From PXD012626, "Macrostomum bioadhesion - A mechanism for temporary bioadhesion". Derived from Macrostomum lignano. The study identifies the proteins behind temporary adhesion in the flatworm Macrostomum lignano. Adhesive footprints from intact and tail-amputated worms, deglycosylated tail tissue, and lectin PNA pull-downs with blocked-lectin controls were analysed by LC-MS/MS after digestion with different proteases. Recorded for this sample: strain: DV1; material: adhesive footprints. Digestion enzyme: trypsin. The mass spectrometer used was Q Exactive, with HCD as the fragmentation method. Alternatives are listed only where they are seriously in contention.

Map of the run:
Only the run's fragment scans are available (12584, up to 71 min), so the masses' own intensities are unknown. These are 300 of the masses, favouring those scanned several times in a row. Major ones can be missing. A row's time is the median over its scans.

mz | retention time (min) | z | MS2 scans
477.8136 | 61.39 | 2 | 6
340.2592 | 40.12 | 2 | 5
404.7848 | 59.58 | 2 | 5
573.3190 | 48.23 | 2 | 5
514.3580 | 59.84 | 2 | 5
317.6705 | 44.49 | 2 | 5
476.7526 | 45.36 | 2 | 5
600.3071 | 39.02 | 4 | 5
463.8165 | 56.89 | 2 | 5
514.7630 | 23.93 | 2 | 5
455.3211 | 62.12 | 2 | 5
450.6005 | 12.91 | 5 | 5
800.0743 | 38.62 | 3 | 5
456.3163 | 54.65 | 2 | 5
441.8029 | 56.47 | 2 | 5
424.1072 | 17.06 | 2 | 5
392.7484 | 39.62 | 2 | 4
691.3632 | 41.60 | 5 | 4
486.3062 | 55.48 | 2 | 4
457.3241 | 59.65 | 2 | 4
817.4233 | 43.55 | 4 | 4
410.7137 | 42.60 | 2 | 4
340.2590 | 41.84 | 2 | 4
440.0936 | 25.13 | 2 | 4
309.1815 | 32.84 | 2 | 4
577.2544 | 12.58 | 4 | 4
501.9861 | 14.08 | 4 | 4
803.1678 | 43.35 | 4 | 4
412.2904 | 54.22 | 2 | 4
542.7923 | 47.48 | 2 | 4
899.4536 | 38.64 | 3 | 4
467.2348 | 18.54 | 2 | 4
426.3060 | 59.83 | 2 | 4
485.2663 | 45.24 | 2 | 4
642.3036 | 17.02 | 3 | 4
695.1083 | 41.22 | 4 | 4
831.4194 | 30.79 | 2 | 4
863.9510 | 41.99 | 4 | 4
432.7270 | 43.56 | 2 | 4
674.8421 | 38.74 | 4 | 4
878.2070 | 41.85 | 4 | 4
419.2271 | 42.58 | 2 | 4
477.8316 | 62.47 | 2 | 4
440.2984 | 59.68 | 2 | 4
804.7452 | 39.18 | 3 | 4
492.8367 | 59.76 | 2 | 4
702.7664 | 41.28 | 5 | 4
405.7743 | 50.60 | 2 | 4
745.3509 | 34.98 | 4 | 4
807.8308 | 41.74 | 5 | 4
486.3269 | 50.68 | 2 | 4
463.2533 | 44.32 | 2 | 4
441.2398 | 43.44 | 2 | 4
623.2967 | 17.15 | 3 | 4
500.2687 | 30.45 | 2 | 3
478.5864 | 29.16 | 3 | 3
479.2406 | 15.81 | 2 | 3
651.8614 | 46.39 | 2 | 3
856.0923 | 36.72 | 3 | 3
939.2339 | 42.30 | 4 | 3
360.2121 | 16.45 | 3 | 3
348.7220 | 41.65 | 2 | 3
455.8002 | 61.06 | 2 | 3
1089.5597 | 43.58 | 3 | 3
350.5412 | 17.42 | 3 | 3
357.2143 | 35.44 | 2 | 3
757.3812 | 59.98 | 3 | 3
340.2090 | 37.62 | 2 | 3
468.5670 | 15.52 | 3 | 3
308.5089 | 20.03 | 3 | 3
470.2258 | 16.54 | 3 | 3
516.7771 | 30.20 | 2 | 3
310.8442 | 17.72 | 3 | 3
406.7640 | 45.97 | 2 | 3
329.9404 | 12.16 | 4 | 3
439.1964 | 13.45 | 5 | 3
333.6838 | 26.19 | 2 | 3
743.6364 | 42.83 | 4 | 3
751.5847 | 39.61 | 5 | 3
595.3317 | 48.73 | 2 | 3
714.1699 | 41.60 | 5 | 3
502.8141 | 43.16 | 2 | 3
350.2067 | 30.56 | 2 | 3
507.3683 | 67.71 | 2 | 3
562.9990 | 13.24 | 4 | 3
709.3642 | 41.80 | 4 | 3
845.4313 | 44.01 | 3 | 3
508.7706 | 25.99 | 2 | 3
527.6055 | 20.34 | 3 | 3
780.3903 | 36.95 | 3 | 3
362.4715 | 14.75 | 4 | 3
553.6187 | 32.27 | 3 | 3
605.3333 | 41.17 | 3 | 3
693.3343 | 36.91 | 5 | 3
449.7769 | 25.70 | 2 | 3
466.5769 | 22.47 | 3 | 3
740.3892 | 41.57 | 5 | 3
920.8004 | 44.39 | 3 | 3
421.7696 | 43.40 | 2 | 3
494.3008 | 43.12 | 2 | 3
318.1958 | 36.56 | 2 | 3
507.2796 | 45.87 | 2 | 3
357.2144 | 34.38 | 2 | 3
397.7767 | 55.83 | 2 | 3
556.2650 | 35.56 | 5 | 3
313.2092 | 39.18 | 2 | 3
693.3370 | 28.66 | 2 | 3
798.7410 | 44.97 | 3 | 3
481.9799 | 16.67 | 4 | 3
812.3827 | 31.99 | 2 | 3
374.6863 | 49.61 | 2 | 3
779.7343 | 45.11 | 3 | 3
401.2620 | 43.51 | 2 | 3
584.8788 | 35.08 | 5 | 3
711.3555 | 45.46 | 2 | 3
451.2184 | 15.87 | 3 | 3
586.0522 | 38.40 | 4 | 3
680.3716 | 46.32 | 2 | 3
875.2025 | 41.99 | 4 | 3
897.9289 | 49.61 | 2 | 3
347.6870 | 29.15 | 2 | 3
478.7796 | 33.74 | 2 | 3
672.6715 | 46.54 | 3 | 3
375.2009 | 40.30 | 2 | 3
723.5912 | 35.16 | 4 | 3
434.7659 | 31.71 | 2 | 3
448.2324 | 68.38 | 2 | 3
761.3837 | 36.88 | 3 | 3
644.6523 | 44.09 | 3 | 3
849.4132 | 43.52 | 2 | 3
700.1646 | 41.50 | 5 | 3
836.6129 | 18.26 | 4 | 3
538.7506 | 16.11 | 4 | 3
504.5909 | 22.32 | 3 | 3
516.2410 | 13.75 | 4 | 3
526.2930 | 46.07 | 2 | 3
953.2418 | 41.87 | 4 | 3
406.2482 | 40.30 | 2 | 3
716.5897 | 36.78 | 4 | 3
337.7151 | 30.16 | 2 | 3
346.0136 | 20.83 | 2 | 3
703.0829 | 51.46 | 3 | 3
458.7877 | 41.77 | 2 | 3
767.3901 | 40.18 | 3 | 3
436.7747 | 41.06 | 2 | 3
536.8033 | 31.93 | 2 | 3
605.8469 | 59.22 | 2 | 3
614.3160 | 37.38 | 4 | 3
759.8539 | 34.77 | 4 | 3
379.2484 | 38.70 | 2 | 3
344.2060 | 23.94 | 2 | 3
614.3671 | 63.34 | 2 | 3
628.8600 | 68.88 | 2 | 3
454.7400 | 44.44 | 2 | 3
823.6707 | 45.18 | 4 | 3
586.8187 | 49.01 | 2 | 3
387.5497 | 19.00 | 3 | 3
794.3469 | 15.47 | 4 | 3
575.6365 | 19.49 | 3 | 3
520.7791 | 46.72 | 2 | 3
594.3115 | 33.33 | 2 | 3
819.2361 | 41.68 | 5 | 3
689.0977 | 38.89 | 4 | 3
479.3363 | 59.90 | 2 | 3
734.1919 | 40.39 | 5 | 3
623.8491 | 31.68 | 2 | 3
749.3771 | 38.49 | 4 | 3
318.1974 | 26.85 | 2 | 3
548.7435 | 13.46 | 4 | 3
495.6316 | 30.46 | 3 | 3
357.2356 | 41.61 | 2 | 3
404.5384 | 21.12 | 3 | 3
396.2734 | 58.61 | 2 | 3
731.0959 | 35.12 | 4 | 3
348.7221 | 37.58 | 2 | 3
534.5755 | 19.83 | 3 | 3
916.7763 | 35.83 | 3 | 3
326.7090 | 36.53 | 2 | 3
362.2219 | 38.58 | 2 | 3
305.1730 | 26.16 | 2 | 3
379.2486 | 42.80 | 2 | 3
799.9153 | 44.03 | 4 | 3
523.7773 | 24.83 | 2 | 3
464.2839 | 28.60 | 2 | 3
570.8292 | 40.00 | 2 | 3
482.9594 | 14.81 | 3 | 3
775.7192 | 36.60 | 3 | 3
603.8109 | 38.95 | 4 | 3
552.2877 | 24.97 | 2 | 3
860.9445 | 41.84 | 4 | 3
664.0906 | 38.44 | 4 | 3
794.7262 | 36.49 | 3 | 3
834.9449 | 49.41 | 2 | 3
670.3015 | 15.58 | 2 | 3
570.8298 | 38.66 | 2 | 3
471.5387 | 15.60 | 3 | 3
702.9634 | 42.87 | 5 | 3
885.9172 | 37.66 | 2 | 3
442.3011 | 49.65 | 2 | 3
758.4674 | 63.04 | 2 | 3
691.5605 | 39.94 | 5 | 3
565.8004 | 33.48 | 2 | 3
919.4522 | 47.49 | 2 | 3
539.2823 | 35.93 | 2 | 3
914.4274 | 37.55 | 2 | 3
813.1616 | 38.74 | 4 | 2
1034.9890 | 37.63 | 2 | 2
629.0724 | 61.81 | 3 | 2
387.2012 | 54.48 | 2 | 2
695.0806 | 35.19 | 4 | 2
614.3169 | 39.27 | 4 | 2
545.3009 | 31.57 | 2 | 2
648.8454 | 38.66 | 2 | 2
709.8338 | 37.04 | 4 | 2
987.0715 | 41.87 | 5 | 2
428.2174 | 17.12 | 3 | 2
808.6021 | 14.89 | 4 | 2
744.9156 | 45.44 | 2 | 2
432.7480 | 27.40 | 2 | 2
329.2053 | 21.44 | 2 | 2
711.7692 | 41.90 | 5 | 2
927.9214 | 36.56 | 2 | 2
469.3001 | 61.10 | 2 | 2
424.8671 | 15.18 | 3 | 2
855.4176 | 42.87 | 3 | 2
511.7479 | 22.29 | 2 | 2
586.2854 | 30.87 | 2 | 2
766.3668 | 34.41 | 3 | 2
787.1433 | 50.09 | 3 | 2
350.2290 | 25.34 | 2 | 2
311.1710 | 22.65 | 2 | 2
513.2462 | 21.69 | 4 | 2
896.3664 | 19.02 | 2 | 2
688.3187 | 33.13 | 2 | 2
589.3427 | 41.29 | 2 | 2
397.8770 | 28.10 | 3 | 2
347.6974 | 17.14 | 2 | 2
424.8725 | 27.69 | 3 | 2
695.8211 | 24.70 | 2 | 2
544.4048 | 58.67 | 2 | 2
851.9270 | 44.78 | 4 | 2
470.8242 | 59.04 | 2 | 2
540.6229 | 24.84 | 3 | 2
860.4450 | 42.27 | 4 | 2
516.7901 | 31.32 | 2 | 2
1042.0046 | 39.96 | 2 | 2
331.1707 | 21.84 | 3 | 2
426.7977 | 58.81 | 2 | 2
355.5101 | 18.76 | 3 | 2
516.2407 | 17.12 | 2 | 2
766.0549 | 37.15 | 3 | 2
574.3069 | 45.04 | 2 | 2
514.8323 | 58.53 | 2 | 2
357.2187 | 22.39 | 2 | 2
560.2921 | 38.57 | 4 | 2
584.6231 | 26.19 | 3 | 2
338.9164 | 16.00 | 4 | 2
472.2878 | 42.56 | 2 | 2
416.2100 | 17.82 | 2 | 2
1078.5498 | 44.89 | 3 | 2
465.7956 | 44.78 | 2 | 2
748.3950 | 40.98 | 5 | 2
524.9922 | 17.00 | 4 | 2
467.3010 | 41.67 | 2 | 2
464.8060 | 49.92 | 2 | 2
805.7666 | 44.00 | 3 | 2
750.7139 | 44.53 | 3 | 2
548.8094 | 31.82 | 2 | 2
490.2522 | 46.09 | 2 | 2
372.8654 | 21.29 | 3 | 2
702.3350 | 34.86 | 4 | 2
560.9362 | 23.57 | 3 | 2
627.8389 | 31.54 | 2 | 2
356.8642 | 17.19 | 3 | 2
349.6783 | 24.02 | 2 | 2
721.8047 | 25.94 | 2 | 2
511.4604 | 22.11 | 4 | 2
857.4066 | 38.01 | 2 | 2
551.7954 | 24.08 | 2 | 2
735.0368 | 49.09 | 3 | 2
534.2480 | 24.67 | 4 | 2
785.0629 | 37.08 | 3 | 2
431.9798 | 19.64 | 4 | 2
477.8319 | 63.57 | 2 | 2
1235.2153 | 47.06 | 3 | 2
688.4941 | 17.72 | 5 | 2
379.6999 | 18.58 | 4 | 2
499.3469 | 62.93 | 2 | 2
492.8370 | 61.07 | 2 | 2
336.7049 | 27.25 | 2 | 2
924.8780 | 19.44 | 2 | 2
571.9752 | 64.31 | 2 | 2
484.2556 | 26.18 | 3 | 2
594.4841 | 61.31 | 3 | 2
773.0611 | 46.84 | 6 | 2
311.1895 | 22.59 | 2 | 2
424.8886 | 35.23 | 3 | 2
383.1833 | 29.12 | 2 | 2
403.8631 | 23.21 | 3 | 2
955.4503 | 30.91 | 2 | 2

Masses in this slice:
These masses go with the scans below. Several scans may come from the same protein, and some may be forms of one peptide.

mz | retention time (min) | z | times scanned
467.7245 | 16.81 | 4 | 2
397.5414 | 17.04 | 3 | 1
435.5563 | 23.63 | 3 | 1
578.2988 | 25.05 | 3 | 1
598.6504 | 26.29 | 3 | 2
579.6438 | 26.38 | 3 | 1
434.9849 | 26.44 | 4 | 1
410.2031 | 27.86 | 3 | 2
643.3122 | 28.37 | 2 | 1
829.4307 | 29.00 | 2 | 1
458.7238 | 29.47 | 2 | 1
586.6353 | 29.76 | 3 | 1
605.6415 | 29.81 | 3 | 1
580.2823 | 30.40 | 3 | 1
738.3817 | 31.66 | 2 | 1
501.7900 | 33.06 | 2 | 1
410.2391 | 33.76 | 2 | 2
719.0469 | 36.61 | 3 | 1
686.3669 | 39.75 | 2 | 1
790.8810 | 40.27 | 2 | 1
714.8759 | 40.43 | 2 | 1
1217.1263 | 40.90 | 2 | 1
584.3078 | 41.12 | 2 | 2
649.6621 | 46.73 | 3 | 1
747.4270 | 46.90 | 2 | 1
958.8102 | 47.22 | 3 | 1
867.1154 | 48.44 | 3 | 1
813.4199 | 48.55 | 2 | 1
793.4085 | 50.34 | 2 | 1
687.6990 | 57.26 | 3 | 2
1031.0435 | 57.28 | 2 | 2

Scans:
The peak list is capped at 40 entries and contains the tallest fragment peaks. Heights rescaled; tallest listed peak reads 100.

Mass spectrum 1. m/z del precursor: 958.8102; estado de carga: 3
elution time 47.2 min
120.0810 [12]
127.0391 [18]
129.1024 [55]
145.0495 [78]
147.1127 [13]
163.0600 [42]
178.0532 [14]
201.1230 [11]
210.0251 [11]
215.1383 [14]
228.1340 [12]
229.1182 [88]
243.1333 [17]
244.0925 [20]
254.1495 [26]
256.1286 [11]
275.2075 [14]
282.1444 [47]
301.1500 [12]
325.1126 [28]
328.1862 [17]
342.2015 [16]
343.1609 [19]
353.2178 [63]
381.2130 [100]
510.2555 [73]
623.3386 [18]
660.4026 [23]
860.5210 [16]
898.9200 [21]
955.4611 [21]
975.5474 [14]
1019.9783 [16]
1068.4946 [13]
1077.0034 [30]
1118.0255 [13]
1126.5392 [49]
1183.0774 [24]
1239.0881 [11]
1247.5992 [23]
Matches:
1. (pyro)-QAVVEIVNEIC(cam)SESKDDDSIASNLKK [strong]
Assigned peaks: y1-18 129.1024, y1 147.1127, int SI 201.1230, int EI-28 215.1383, int NL 228.1340, int VE 229.1182, int EI 243.1333, int NE 244.0925, a3 254.1495, y2 275.2075, b3 282.1444, int VVE 328.1862, int VEI 342.2015, int VNE 343.1609, a4 353.2178, b4 381.2130, b5 510.2555, b6 623.3386, y6 660.4026, y8 860.5210, y16^2 898.9200, y17^2 955.4611, y9 975.5474, y18^2 1019.9783, y19-17^2 1068.4946, y19^2 1077.0034, y20-17^2 1118.0255, y20^2 1126.5392, y21^2 1183.0774, y22-17^2 1239.0881, y22^2 1247.5992

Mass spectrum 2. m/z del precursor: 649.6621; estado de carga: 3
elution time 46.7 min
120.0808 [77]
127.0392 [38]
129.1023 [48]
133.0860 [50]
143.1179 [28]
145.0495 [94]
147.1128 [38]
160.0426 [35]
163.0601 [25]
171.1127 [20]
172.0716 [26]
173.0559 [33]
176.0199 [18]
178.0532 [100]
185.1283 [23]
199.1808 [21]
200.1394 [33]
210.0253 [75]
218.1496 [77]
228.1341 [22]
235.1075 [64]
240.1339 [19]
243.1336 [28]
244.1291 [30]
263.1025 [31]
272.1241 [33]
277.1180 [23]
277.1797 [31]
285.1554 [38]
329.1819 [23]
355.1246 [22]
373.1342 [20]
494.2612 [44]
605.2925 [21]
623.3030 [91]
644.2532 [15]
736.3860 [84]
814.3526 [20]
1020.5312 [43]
Matches:
1. DGVEENLGLGNLIEFEAK [very strong]
Assigned peaks: immonium F 120.0808, y1-18 129.1023, int LG-28 143.1179, y1 147.1128, int LG 171.1127, int GN 172.0716, b2 173.0559, y2-18 200.1394, y2 218.1496, int NL 228.1341, int IE 243.1336, a3 244.1291, b3 272.1241, int EF 277.1180, int NLG 285.1554, y3-18 329.1819, int EEN-18 355.1246, int EEN 373.1342, y4 494.2612, y5-18 605.2925, y5 623.3030, b6 644.2532, y6 736.3860, b8 814.3526, y9 1020.5312

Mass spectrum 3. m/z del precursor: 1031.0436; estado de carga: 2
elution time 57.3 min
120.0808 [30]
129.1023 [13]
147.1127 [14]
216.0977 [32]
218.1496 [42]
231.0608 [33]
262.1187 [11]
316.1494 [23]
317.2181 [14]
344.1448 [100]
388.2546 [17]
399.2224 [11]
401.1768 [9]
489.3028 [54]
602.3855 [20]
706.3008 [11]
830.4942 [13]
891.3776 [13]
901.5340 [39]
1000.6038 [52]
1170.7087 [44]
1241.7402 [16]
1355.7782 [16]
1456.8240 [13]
Matches:
1. DDLFNTNAGIVADLITAVAK [very strong]
Assigned peaks: immonium F 120.0808, y1-18 129.1023, y1 147.1127, int NT 216.0977, y2 218.1496, b2 231.0608, int FN 262.1187, a3 316.1494, y3 317.2181, b3 344.1448, y4 388.2546, int IVAD 399.2224, int NTNA 401.1768, y5 489.3028, y6 602.3855, b6 706.3008, y8 830.4942, b8 891.3776, y9 901.5340, y10 1000.6038, y12 1170.7087, y13 1241.7402, y14 1355.7782, y15 1456.8240

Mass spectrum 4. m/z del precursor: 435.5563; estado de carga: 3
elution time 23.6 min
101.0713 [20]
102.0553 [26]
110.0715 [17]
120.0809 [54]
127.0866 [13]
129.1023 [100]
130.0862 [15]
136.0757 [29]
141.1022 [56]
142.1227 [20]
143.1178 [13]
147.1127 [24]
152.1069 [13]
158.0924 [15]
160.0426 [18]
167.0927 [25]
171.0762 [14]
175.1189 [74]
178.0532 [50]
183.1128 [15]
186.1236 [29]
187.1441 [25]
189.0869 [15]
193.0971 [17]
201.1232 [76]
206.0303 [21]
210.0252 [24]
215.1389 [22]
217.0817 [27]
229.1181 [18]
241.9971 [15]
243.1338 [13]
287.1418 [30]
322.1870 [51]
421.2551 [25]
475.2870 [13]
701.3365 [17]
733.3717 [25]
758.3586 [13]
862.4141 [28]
Matches:
1. LTDLEEEAKEK [very strong]
Assigned peaks: immonium E 102.0553, y1-18 129.1023, y1-17 130.0862, y1 147.1127, a2 187.1441, b2 215.1389, y4 475.2870, b6 701.3365, y6 733.3717, y7 862.4141

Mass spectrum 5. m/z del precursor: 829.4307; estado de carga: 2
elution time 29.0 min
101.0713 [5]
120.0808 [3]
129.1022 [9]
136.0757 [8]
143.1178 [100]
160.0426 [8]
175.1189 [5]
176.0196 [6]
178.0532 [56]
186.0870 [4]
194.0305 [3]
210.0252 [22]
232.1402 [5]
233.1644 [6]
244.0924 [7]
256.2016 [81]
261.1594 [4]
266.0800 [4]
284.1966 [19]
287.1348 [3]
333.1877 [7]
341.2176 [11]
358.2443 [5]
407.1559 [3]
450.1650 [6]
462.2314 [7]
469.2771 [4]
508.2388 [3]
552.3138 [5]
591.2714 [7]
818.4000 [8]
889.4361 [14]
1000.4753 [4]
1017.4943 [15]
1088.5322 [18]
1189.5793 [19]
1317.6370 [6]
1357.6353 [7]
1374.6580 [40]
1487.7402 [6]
Matches:
1. (cam)-ILGQTAQANLEETGR [moderate]
Assigned peaks: immonium Q 101.0713, a1 143.1178, y1 175.1189, int GQ 186.0870, y2 232.1402, a2 256.2016, b2 284.1966, int GQT 287.1348, y3 333.1877, b3 341.2176, y4 462.2314, b4 469.2771, b5-18 552.3138, y5 591.2714, y7 818.4000, y8 889.4361, y9-17 1000.4753, y9 1017.4943, y10 1088.5322, y11 1189.5793, y12 1317.6370, y13-17 1357.6353, y13 1374.6580, y14 1487.7402

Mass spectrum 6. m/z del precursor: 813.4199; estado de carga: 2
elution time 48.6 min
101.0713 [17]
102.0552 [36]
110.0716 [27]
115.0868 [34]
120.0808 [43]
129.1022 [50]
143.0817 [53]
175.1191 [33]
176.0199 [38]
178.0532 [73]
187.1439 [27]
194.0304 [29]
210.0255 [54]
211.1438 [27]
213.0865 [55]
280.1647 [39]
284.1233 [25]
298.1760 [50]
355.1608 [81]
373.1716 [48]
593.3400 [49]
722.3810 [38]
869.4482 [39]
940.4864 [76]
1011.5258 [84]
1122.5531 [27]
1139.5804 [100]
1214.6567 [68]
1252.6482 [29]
Matches:
1. AAETIQAAFEGFLTR with an M+1 precursor [very strong]
Assigned peaks: immonium Q 101.0713, immonium E 102.0552, a2 115.0868, immonium F 120.0808, b2 143.0817, y1 175.1191, b4-18 355.1608, b4 373.1716, y5 593.3400, y6 722.3810, y7 869.4482, y8 940.4864, y9 1011.5258, y10-17 1122.5531, y10 1139.5804

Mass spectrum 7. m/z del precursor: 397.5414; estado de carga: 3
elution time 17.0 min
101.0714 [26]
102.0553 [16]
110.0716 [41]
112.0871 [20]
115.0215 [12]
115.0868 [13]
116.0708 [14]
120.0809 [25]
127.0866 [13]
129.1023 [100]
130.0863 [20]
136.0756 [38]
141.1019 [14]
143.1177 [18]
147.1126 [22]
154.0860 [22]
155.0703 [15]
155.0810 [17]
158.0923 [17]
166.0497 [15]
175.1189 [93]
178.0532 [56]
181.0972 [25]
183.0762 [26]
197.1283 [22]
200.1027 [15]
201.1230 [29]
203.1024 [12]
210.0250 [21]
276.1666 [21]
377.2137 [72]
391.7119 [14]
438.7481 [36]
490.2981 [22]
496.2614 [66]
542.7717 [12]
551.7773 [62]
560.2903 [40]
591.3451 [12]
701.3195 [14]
Matches:
1. AQDRETLTTR [very strong]
Assigned peaks: immonium Q 101.0714, immonium E 102.0553, immonium R-17 112.0871, y1-17 158.0923, y1 175.1189, b2-17 183.0762, b2 200.1027, int TT 203.1024, y2 276.1666, y3 377.2137, y7^2 438.7481, y4 490.2981, y8^2 496.2614, y9-17^2 551.7773, y9^2 560.2903, y5 591.3451, b6 701.3195

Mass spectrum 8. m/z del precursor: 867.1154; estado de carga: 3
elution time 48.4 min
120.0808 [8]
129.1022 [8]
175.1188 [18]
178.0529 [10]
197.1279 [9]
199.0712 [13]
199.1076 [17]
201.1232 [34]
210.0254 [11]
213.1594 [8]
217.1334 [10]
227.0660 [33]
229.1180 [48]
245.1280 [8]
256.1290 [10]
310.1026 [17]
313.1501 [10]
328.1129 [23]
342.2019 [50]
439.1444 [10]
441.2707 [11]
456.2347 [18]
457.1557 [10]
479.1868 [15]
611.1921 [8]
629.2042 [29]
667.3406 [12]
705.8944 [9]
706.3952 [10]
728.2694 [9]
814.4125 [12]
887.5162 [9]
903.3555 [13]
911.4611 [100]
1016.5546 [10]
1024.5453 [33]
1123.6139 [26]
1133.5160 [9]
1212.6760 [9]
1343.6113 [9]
Matches:
1. DLIVPHEDPSGNSLVLPFSEYLR with an M+2 precursor [strong]
Assigned peaks: immonium F 120.0808, y1 175.1188, int VP 197.1279, a2 201.1232, int IV 213.1594, int PF-28 217.1334, b2 229.1180, int PF 245.1280, b3 342.2019, b4 441.2707, y7^2 456.2347, int PHED 479.1868, y5 667.3406, y6 814.4125, y7 911.4611, y8 1024.5453, y9 1123.6139, b13-18 1343.6113

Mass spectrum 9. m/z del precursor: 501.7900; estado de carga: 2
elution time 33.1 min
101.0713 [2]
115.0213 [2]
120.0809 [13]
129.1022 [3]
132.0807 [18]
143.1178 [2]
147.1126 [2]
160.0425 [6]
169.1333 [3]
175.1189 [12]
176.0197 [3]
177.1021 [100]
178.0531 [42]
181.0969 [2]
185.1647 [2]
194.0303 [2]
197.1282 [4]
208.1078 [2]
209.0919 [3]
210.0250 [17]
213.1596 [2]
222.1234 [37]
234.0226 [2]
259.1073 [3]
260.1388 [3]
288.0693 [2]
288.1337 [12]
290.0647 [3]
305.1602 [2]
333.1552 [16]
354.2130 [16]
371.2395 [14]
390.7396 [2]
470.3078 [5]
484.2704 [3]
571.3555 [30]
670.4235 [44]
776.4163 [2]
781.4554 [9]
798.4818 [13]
Matches:
1. (cam)-FQVTVPVR [strong]
Assigned peaks: immonium Q 101.0713, immonium F 120.0809, int VP-28 169.1333, y1 175.1189, a1 177.1021, int VP 197.1282, a2 305.1602, b2 333.1552, y3-17 354.2130, y3 371.2395, y7-18^2 390.7396, y4 470.3078, y5 571.3555, y6 670.4235, y7-17 781.4554, y7 798.4818

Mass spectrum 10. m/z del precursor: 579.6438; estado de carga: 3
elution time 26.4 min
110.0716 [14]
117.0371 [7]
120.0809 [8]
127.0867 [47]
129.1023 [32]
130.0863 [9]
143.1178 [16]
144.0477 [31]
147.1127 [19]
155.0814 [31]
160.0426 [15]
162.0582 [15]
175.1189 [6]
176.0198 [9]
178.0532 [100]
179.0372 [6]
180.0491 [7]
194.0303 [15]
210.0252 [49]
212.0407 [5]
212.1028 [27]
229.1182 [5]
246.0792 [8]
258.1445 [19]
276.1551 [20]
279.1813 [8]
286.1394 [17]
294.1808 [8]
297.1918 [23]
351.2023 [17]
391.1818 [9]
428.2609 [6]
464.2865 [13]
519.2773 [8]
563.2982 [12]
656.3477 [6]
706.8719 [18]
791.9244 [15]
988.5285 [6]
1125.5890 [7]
Matches:
1. GPGITSVHEQLVKDEK [very strong]
Assigned peaks: immonium H 110.0716, a2 127.0867, y1-18 129.1023, y1-17 130.0863, y1 147.1127, b2 155.0814, b3 212.1028, y2-18 258.1445, y2 276.1551, y3 391.1818, y4 519.2773, y9^2 563.2982, y11^2 656.3477, y12^2 706.8719, y14^2 791.9244, y8 988.5285, y9 1125.5890

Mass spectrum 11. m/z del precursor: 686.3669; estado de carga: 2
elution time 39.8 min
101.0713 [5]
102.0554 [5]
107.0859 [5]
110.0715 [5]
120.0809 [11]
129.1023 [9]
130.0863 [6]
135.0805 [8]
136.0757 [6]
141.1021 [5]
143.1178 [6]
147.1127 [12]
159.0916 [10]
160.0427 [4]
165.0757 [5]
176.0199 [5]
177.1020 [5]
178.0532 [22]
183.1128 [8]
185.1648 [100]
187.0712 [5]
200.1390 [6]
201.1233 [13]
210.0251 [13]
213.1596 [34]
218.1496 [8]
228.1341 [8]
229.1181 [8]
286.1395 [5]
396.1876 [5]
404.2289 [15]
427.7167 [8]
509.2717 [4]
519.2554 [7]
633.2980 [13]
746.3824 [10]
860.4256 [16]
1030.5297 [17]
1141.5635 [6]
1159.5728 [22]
Matches:
1. IVEGLNLNDWAK [very strong]
Assigned peaks: immonium E 102.0554, y1-18 129.1023, y1-17 130.0863, y1 147.1127, immonium W 159.0916, a2 185.1648, int EG 187.0712, y2-18 200.1390, y2-17 201.1233, b2 213.1596, y2 218.1496, int LN 228.1341, int VE 229.1181, int VEG 286.1395, y3 404.2289, y4 519.2554, y5 633.2980, y6 746.3824, y7 860.4256, y9 1030.5297, y10-18 1141.5635, y10 1159.5728

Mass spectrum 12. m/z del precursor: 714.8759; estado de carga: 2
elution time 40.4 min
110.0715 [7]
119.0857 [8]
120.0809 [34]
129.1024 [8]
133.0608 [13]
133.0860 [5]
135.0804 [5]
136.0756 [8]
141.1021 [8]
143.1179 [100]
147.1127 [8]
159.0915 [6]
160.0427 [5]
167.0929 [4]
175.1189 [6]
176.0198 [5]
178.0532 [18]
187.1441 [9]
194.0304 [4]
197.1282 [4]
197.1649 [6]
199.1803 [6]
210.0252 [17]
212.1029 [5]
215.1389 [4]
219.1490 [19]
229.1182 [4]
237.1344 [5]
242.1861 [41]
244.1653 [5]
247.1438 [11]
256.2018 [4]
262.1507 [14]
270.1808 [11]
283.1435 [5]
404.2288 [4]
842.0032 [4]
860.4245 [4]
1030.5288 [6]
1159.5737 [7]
Matches:
1. (cam)-IVEGLNLNDWAK [weak]
Assigned peaks: y1-18 129.1024, a1 143.1179, y1 147.1127, immonium W 159.0915, int VE 229.1182, a2 242.1861, b2 270.1808, y3 404.2288, y7 860.4245, y9 1030.5288, y10 1159.5737

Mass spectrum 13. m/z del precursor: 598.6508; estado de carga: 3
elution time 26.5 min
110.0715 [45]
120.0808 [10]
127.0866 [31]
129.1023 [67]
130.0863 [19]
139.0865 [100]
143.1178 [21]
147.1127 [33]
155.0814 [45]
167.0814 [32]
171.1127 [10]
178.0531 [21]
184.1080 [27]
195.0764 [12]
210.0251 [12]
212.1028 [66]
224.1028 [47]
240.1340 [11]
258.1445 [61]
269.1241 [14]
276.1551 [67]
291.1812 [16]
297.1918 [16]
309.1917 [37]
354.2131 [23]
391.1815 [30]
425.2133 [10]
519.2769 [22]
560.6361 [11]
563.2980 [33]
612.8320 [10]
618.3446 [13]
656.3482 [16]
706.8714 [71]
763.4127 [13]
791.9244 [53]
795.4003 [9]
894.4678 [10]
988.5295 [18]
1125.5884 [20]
Matches:
1. (cam)-GPGITSVHEQLVKDEK [very weak]
Assigned peaks: immonium H 110.0715, int PG-28 127.0866, y1-18 129.1023, y1-17 130.0863, int GI-28 143.1178, y1 147.1127, int PG 155.0814, int GI 171.1127, a2 184.1080, b2 212.1028, y2-18 258.1445, b3 269.1241, y2 276.1551, y3 391.1815, int TSVH 425.2133, y4 519.2769, y15^3 560.6361, y9^2 563.2980, y10^2 612.8320, y5 618.3446, y11^2 656.3482, y12^2 706.8714, y13^2 763.4127, y14^2 791.9244, y8 988.5295, y9 1125.5884

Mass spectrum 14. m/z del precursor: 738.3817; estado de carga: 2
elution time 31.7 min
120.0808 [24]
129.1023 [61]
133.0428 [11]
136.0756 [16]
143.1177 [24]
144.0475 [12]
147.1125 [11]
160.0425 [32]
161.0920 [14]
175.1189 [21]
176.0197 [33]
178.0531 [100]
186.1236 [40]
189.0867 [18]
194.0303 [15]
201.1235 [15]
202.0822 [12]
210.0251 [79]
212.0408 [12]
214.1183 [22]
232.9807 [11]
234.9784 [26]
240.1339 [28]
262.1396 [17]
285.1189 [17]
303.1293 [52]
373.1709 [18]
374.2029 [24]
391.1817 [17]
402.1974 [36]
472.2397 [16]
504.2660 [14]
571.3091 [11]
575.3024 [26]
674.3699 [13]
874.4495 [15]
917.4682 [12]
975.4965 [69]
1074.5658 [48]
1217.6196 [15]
Matches:
1. TSNVVTAEVAIEDK [very strong]
Assigned peaks: y1-18 129.1023, y1 147.1125, a2 161.0920, b2 189.0867, y2 262.1396, b3-18 285.1189, b3 303.1293, y3-18 373.1709, a4 374.2029, y3 391.1817, b4 402.1974, y4 504.2660, y5 575.3024, y6 674.3699, y8 874.4495, y9 975.4965, y10 1074.5658

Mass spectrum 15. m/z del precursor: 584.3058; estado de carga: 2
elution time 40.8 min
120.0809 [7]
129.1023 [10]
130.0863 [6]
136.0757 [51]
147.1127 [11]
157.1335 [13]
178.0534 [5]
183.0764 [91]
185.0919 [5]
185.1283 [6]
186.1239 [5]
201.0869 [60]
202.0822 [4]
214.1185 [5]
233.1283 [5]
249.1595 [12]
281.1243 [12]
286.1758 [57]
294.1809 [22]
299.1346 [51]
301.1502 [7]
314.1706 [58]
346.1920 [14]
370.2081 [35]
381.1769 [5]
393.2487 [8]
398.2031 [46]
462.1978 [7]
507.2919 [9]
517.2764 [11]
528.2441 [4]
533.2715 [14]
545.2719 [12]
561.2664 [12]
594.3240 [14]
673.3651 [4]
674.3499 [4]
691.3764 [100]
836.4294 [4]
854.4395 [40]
Matches:
1. (ac)-SALYPSNVFK [very strong]
Assigned peaks: immonium F 120.0809, y1-18 129.1023, y1-17 130.0863, immonium Y 136.0757, y1 147.1127, int AL-28 157.1335, b2-18 183.0764, int PS 185.0919, int AL 185.1283, int NV-28 186.1239, b2 201.0869, int SN 202.0822, int NV 214.1185, int PSN-18 281.1243, a3 286.1758, y2 294.1809, int PSN 299.1346, int SNV 301.1502, b3 314.1706, y6^2 346.1920, y3 393.2487, int PSNV 398.2031, int YPSN 462.1978, y4 507.2919, int PSNVF 545.2719, y5 594.3240, y6-18 673.3651, y6-17 674.3499, y6 691.3764, y7-18 836.4294, y7 854.4395

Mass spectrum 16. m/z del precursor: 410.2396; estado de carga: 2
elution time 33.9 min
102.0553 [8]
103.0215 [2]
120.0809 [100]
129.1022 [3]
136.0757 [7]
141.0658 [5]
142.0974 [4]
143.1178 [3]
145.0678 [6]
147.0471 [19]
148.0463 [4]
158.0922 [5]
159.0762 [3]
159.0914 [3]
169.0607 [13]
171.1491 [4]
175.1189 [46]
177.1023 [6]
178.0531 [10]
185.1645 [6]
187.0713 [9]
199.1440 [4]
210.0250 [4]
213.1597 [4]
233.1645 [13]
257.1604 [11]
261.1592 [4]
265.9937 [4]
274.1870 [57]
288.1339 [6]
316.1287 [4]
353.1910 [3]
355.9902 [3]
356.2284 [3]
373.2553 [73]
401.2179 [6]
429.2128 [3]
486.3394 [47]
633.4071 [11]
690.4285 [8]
Matches:
1. EGFLVVR [very strong]
Assigned peaks: a1 102.0553, immonium F 120.0809, y1-17 158.0922, a2 159.0762, b2-18 169.0607, int VV-28 171.1491, y1 175.1189, int LV-28 185.1645, b2 187.0713, int VV 199.1440, int LV 213.1597, int FL-28 233.1645, y2-17 257.1604, int FL 261.1592, y2 274.1870, b3-18 316.1287, y3-17 356.2284, y3 373.2553, b4-18 429.2128, y4 486.3394, y5 633.4071, y6 690.4285

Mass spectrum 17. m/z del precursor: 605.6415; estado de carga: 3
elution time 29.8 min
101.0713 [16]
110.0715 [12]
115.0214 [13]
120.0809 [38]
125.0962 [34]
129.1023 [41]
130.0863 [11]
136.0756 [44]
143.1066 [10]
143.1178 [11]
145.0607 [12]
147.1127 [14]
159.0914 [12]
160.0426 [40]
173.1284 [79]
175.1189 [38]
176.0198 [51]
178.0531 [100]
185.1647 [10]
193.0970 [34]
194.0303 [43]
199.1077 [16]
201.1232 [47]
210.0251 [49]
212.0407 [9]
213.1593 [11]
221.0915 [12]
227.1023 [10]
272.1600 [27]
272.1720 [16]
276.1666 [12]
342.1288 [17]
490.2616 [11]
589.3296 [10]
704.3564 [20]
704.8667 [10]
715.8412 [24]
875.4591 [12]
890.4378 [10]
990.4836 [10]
Matches:
1. TVALPEDVDADK(cam)VETR [very weak]
2. TVALPEDVDADKVE(cam)TR [very weak]
3. TVALPEDVDAD(cam)KVETR [very weak]
Same sequence; the site is what is uncertain.
Assigned peaks (best match): a2 173.1284, y1 175.1189, b2 201.1232, b3 272.1600, y2 276.1666, int PED 342.1288, y12^2 715.8412, y7 875.4591, y8 990.4836

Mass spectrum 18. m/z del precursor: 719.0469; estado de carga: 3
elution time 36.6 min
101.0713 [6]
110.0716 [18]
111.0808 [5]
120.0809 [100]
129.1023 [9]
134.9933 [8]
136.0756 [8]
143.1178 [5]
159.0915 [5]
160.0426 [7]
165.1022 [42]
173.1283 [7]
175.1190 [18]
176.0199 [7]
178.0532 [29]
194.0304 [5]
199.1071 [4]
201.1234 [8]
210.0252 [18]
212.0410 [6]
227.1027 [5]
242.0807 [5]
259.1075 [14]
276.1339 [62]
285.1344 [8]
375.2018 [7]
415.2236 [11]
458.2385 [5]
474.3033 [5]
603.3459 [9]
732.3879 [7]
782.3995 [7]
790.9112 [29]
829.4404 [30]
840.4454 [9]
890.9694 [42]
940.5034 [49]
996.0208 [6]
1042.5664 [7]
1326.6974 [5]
Matches:
1. FQVTVPVRDFHPEEVTVR [very strong]
Assigned peaks: immonium Q 101.0713, immonium H 110.0716, immonium F 120.0809, int VT-28 173.1283, y1 175.1190, int PE-28 199.1071, int VT 201.1234, int PE 227.1027, b2-17 259.1075, b2 276.1339, int FH 285.1344, b3 375.2018, y7^2 415.2236, b4-18 458.2385, y4 474.3033, y5 603.3459, y6 732.3879, y13-17^2 782.3995, y13^2 790.9112, y7 829.4404, y14^2 840.4454, y16^2 940.5034, y17-17^2 996.0208, b9 1042.5664, b11 1326.6974

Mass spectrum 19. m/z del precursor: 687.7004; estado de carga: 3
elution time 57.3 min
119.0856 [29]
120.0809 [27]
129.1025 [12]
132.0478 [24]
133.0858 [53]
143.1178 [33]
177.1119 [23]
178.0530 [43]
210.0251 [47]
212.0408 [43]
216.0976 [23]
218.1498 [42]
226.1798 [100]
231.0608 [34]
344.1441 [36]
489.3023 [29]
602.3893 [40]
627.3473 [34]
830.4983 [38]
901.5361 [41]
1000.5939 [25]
Same neutral mass as scan 3, at another charge and at about the same time. Shared peaks include scan 3's b2, b3, y2, y5, y6, y8, y9 and y10.
Matches:
1. DDLFNTNAGIVADLITAVAK [strong]
Assigned peaks: immonium F 120.0809, y1-18 129.1025, int NT 216.0976, y2 218.1498, b2 231.0608, b3 344.1441, y5 489.3023, y6 602.3893, y8 830.4983, y9 901.5361, y10 1000.5939

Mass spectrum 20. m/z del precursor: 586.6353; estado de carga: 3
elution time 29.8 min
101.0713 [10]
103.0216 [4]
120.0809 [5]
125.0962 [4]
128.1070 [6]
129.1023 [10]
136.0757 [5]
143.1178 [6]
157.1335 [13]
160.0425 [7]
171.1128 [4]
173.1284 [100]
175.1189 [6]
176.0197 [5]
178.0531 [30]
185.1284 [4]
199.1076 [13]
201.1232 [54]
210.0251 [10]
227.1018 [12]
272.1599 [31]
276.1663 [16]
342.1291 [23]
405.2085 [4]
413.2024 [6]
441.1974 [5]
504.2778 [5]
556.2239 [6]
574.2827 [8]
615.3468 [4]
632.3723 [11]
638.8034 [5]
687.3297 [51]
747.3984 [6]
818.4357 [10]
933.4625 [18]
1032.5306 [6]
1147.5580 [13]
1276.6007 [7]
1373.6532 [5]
Matches:
1. TVALPEDVDADKVETR [very strong]
Assigned peaks: int VA-28 143.1178, int AL-28 157.1335, int VA 171.1128, a2 173.1284, y1 175.1189, int AL 185.1284, int PE-28 199.1076, b2 201.1232, int PE 227.1018, b3 272.1599, y2 276.1663, int PED 342.1291, y3 405.2085, int PEDV 441.1974, y4 504.2778, int PEDVD 556.2239, y10^2 574.2827, y5-17 615.3468, y5 632.3723, y11^2 638.8034, y12^2 687.3297, y6 747.3984, y7 818.4357, y8 933.4625, y9 1032.5306, y10 1147.5580, y11 1276.6007, y12 1373.6532

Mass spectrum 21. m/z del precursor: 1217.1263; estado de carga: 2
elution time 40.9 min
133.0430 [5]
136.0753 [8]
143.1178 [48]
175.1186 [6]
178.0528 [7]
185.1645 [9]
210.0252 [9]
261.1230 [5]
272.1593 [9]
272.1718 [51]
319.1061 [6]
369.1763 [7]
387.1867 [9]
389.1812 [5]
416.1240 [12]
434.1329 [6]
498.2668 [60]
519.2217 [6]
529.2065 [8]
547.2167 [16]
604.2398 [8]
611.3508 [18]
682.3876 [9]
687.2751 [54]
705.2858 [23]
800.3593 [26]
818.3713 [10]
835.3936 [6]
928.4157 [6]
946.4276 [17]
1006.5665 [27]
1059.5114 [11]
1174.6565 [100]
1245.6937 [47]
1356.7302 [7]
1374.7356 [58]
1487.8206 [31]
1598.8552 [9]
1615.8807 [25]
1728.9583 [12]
Matches:
1. (cam)-LTDC(cam)GTLQIEAPAPNLALPEPR [moderate]
Assigned peaks: immonium C(cam) 133.0430, a1 143.1178, y1 175.1186, b2 272.1593, y2 272.1718, int C(cam)GT 319.1061, b3-18 369.1763, b3 387.1867, int TDC(cam)G 434.1329, y4 498.2668, a4 519.2217, b4-18 529.2065, b4 547.2167, b5 604.2398, y5 611.3508, y6 682.3876, b6-18 687.2751, b6 705.2858, b7-18 800.3593, b7 818.3713, b8-18 928.4157, b8 946.4276, y9 1006.5665, b9 1059.5114, y11 1174.6565, y12 1245.6937, y13-18 1356.7302, y13 1374.7356, y14 1487.8206, y15-17 1598.8552, y15 1615.8807, y16 1728.9583

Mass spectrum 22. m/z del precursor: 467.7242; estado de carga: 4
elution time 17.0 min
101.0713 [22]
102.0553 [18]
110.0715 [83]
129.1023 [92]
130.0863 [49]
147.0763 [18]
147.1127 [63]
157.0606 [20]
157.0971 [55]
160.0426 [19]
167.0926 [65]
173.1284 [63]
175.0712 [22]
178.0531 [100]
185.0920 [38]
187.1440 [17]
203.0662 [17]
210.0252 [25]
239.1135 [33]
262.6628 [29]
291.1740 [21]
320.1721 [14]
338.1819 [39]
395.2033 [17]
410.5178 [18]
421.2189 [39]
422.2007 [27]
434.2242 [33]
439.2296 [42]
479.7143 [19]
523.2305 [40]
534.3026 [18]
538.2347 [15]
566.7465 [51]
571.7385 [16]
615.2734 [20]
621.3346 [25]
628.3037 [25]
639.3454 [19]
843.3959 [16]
Matches: unassigned

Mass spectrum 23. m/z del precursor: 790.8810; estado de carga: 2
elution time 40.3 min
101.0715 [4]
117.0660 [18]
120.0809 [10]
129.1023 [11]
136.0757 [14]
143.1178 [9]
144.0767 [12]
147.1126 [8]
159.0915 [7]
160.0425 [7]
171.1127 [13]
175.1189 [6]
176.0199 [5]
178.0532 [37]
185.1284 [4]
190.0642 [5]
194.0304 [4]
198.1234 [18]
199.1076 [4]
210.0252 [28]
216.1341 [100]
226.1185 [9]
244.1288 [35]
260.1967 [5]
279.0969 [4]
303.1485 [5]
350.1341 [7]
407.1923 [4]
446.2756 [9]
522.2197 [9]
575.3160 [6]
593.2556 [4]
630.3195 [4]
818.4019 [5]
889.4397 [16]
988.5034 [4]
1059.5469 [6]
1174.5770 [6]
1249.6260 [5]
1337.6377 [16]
Matches:
1. (cam)-SVYDAVANEEWLK [moderate]
Assigned peaks: a1 117.0660, y1-18 129.1023, immonium Y 136.0757, int AV-28 143.1178, y1 147.1126, immonium W 159.0915, int AV 171.1127, a2 216.1341, b2-18 226.1185, b2 244.1288, y2 260.1967, int YD 279.0969, int YDA 350.1341, b3 407.1923, y3 446.2756, b4 522.2197, y4 575.3160, b5 593.2556, y6 818.4019, y7 889.4397, y8 988.5034, y9 1059.5469, y10 1174.5770, y11 1337.6377

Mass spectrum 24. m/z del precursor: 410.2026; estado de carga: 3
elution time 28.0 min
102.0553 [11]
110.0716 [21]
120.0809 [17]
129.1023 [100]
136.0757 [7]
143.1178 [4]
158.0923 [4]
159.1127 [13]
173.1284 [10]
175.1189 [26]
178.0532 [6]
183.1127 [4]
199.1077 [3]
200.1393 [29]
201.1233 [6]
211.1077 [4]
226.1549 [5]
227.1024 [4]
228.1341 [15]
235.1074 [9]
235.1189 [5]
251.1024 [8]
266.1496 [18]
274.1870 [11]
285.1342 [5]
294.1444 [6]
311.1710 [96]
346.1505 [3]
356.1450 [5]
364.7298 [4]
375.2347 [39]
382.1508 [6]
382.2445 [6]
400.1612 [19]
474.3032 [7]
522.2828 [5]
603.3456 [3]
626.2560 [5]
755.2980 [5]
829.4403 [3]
Relative to scan 18, this peptide measures about 926.53 Da lighter. Shared peaks include that scan's y1, y4, y5 and y7. Moved by the same mass: that scan's b11 to 400.1612 (b3 here).
Matches:
1. DFHPEEVTVR [very strong]
Assigned peaks: immonium E 102.0553, immonium H 110.0716, immonium F 120.0809, y1-17 158.0923, y1 175.1189, a2 235.1074, y2 274.1870, int PEE 356.1450, y3 375.2347, b3-18 382.1508, b3 400.1612, y4 474.3032, y5 603.3456, b5 626.2560, b6 755.2980, y7 829.4403

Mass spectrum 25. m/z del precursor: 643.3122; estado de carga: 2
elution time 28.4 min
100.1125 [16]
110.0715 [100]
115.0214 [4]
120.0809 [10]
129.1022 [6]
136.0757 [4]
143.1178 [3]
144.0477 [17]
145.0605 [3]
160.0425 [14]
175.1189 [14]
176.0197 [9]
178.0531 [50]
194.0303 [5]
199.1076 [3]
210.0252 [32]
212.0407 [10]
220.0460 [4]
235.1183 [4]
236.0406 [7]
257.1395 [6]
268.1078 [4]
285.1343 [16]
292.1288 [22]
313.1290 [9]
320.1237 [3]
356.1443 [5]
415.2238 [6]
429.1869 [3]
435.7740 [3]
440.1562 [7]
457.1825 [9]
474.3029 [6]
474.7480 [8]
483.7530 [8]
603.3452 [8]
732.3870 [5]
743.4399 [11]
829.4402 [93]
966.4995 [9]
Matches:
1. (cam)-DFHPEEVTVR [weak]
2. D(cam)FHPEEVTVR [very weak]
Same sequence; the site is what is uncertain.
Assigned peaks (best match): immonium H 110.0715, immonium F 120.0809, a1 145.0605, y1 175.1189, int HP 235.1183, int FH-28 257.1395, int FH 285.1343, a2 292.1288, b2 320.1237, int PEE 356.1443, y7^2 415.2238, a3 429.1869, b3 457.1825, y4 474.3029, y8-18^2 474.7480, y8^2 483.7530, y5 603.3452, y6 732.3870, y7 829.4402, y8 966.4995

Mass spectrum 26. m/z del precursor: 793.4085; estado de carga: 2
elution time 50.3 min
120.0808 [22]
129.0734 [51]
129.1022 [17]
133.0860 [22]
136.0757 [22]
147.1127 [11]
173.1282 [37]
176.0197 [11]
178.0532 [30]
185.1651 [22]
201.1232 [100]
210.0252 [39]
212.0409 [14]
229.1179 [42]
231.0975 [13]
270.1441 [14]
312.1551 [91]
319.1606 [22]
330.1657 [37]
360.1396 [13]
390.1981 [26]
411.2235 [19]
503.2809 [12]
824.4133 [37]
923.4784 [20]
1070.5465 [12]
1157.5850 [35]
Matches:
1. DITVSFVSSFLAGDK [very strong]
Assigned peaks: immonium F 120.0808, y1-18 129.1022, y1 147.1127, a2 201.1232, b2 229.1179, b3-18 312.1551, y3 319.1606, b3 330.1657, y4 390.1981, b4-18 411.2235, y5 503.2809, y8 824.4133, y9 923.4784, y10 1070.5465, y11 1157.5850

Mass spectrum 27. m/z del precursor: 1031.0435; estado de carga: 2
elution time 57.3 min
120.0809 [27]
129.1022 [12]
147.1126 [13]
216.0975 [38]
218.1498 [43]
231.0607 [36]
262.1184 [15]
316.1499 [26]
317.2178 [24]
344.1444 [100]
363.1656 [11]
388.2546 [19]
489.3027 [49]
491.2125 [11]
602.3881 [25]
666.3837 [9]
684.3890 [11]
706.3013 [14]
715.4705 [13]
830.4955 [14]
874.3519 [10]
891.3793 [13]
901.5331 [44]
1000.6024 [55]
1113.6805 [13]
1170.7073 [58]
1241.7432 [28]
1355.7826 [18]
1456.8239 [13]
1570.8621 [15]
Same precursor as scan 3 and at about the same time. Shared peaks include that scan's y6, y8, y9, y10, y12, y13, y14 and y15.
Matches:
1. DDLFNTNAGIVADLITAVAK [very strong]
Assigned peaks: immonium F 120.0809, y1-18 129.1022, y1 147.1126, int NT 216.0975, y2 218.1498, b2 231.0607, int FN 262.1184, a3 316.1499, y3 317.2178, b3 344.1444, int FNT 363.1656, y4 388.2546, y5 489.3027, b4 491.2125, y6 602.3881, b6 706.3013, y7 715.4705, y8 830.4955, b8-17 874.3519, b8 891.3793, y9 901.5331, y10 1000.6024, y11 1113.6805, y12 1170.7073, y13 1241.7432, y14 1355.7826, y15 1456.8239

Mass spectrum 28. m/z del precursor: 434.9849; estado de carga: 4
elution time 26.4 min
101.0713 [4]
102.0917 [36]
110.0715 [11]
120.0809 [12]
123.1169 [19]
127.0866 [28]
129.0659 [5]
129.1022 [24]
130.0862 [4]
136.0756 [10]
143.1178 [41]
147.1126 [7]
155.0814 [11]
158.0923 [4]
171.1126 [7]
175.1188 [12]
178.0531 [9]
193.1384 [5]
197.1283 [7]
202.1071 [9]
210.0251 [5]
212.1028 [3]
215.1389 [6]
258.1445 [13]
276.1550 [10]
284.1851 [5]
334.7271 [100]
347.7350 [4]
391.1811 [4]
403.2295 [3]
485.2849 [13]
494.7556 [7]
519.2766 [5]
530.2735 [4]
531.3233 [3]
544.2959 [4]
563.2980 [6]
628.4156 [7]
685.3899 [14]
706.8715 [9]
Same neutral mass as scan 10, in a different charge state and at about the same time. The peaks in common include scan 10's b2, b3, y1, y2, y3, y4, y9^2 and y12^2.
Matches:
1. GPGITSVHEQLVKDEK [very strong]
Assigned peaks: immonium Q 101.0713, immonium H 110.0715, a2 127.0866, y1-18 129.1022, y1-17 130.0862, y1 147.1126, b2 155.0814, b3 212.1028, y2-18 258.1445, y2 276.1550, y3 391.1811, y4 519.2766, y9^2 563.2980, y12^2 706.8715

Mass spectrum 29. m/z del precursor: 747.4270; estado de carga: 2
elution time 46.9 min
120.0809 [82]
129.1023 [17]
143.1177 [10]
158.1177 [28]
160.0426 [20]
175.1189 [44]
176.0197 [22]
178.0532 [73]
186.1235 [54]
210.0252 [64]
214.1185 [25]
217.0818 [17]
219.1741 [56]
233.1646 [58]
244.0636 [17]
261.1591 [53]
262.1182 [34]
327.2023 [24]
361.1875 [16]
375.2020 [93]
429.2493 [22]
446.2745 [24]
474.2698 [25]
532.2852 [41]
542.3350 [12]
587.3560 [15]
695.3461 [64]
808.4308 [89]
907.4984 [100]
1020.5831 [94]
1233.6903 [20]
Matches:
1. LFNVLVLYGNVSR [very strong]
Assigned peaks: immonium F 120.0809, y1 175.1189, int NV-28 186.1235, int NV 214.1185, a2 233.1646, b2 261.1591, int FN 262.1182, int NVL 327.2023, int FNV 361.1875, b3 375.2020, a4 446.2745, b4 474.2698, y5 532.2852, b5 587.3560, y6 695.3461, y7 808.4308, y8 907.4984, y9 1020.5831, y11 1233.6903

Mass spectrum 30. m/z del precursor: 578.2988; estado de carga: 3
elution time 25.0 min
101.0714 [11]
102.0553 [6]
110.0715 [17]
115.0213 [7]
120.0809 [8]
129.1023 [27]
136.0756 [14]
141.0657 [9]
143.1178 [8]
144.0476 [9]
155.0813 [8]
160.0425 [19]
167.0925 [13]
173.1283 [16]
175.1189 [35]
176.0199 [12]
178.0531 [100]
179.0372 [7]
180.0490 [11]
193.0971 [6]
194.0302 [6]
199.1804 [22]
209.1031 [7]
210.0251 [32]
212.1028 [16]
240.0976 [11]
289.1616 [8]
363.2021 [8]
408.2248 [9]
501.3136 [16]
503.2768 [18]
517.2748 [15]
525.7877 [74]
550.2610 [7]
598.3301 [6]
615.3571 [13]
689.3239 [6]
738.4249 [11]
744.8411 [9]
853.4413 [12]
Matches:
1. ILQNSDAHSTVYVER with an M+1 precursor [weak]
Assigned peaks: immonium Q 101.0714, immonium E 102.0553, immonium H 110.0715, immonium Y 136.0756, y1 175.1189, a2 199.1804, y12^2 689.3239, y13-17^2 744.8411, y7 853.4413

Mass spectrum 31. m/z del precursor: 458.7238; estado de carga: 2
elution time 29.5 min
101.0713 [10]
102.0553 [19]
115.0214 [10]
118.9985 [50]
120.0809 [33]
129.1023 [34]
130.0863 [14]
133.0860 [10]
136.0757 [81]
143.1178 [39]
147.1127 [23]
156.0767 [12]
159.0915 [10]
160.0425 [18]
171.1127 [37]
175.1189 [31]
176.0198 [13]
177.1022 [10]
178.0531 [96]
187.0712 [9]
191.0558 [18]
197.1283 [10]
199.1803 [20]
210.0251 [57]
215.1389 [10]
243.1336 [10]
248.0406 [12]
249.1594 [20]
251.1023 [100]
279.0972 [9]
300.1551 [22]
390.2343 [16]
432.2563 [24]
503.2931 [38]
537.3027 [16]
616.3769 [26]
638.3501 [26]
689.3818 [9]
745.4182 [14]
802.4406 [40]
Matches:
1. DYTFGSVK [moderate]
Assigned peaks: immonium F 120.0809, y1-18 129.1023, y1-17 130.0863, immonium Y 136.0757, y1 147.1127, a2 251.1023, b2 279.0972, y4 390.2343, y5 537.3027, y6 638.3501
Looks chimeric with: LGELASGLR [z=2] - b2 171.1127, y1 175.1189, b3 300.1551, y4 432.2563, y5 503.2931, y6 616.3769, y7 745.4182, y8 802.4406

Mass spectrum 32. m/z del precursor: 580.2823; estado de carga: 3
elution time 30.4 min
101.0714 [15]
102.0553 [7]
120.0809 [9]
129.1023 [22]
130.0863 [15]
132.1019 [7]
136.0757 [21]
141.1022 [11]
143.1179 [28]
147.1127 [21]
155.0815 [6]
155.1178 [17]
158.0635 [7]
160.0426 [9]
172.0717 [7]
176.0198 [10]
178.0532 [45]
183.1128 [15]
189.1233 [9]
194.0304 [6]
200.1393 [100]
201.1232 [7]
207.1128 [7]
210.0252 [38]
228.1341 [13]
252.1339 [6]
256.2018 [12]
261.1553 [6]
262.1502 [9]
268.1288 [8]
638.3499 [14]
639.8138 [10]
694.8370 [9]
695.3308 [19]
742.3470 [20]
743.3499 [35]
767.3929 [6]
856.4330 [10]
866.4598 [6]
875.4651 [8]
Matches:
1. (cam)-NIQAEEMVEFSSGLK [very weak]
2. NIQAEE(cam)MVEFSSGLK [very weak]
3. NIQAE(cam)EMVEFSSGLK [very weak]
Same sequence; the site is what is uncertain.
Assigned peaks (best match): immonium Q 101.0714, immonium E 102.0553, immonium F 120.0809, y1-18 129.1023, y1-17 130.0863, y1 147.1127, b1 172.0717, b2-17 268.1288, y6 638.3499, y7 767.3929, y8 866.4598

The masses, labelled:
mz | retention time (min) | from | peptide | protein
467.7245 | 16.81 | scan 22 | unknown | -
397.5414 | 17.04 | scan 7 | AQDRETLTTR | Malate dehydrogenase (A0A1I8HS03)
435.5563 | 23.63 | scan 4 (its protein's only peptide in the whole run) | LTDLEEEAKEK | Cilia- and flagella-associated protein 45 (A0A1I8GY58) (rests on one peptide)
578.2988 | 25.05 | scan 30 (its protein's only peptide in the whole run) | ILQNSDAHSTVYVER with an M+1 precursor (uncertain) | Eukaryotic translation initiation factor 3 subunit C (A0A1I8GSS6), if the peptide is right (rests on one peptide)
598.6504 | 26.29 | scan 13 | (cam)-GPGITSVHEQLVKDEK (only a guess) | SHSP domain-containing protein (A0A267EKQ7), if the peptide is right
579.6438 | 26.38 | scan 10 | GPGITSVHEQLVKDEK | SHSP domain-containing protein (A0A267EKQ7)
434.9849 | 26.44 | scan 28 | GPGITSVHEQLVKDEK | SHSP domain-containing protein (A0A267EKQ7)
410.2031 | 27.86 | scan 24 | DFHPEEVTVR | SHSP domain-containing protein (A0A267EKQ7)
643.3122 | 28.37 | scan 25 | (cam)-DFHPEEVTVR (only a guess) | SHSP domain-containing protein (A0A267EKQ7), if the peptide is right
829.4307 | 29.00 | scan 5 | (cam)-ILGQTAQANLEETGR (uncertain) | ATP synthase subunit alpha (A0A1I8I806), if the peptide is right
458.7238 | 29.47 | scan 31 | DYTFGSVK (uncertain) | Uncharacterized protein (A0A267G065), if the peptide is right
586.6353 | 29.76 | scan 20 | TVALPEDVDADKVETR | SHSP domain-containing protein (A0A267EKQ7)
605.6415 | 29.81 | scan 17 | TVALPEDVDADK(cam)VETR (only a guess) | SHSP domain-containing protein (A0A267EKQ7), if the peptide is right
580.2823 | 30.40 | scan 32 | (cam)-NIQAEEMVEFSSGLK (only a guess) | ATP synthase subunit alpha (A0A1I8I806), if the peptide is right
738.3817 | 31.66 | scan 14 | TSNVVTAEVAIEDK | Uncharacterized protein (A0A267G065)
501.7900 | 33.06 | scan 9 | (cam)-FQVTVPVR | SHSP domain-containing protein (A0A267EKQ7)
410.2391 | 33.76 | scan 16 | EGFLVVR | SHSP domain-containing protein (A0A267EKQ7)
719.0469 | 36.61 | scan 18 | FQVTVPVRDFHPEEVTVR | SHSP domain-containing protein (A0A267EKQ7)
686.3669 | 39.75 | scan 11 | IVEGLNLNDWAK | Malate dehydrogenase (A0A1I8HCV7)
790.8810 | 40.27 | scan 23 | (cam)-SVYDAVANEEWLK (uncertain) | Malate dehydrogenase (A0A1I8HCV7), if the peptide is right
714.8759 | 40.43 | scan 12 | (cam)-IVEGLNLNDWAK (only a guess) | Malate dehydrogenase (A0A1I8HCV7), if the peptide is right
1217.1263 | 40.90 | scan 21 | (cam)-LTDC(cam)GTLQIEAPAPNLALPEPR (uncertain) | SHSP domain-containing protein (A0A267EKQ7), if the peptide is right
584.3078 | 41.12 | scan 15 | (ac)-SALYPSNVFK | SHSP domain-containing protein (A0A267EKQ7)
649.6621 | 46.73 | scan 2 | DGVEENLGLGNLIEFEAK | Malate dehydrogenase (A0A1I8HS03)
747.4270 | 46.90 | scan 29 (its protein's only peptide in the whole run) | LFNVLVLYGNVSR | RRM domain-containing protein (A0A1I8IVY7) (rests on one peptide)
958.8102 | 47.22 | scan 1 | (pyro)-QAVVEIVNEIC(cam)SESKDDDSIASNLKK | Dynein light chain (A0A1I8FXY0)
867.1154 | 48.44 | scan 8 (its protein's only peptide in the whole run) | DLIVPHEDPSGNSLVLPFSEYLR with an M+2 precursor | Cilia- and flagella-associated protein 45 (A0A1I8GY58) (rests on one peptide)
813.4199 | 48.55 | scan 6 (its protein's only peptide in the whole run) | AAETIQAAFEGFLTR with an M+1 precursor | Adenylate kinase (A0A1I8IJP1) (rests on one peptide)
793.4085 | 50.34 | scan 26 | DITVSFVSSFLAGDK | ATP synthase subunit alpha (A0A1I8I806)
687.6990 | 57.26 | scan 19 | DDLFNTNAGIVADLITAVAK | Malate dehydrogenase (A0A1I8HS03)
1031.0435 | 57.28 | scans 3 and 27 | DDLFNTNAGIVADLITAVAK | Malate dehydrogenase (A0A1I8HS03)

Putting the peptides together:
- Scans 2, 3, 7, 19 and 27: 3 peptides of Malate dehydrogenase (A0A1I8HS03). These scans cover residues 122-141, 231-240 and 308-325 of its 349 residues.
- Scans 4 and 8: 2 peptides of Cilia- and flagella-associated protein 45 (A0A1I8GY58). These scans cover residues 129-151 and 243-253 of its 631 residues.
- Scans 9, 10, 15, 16, 18, 20, 24 and 28: 7 peptides of SHSP domain-containing protein (BOX15_Mlig011207g2, A0A267EKQ7). These scans cover residues 2-11, 99-114, 118-124, 159-174 and 180-197 of its 275 residues. Scans 13, 17, 21 and 25 may belong here too.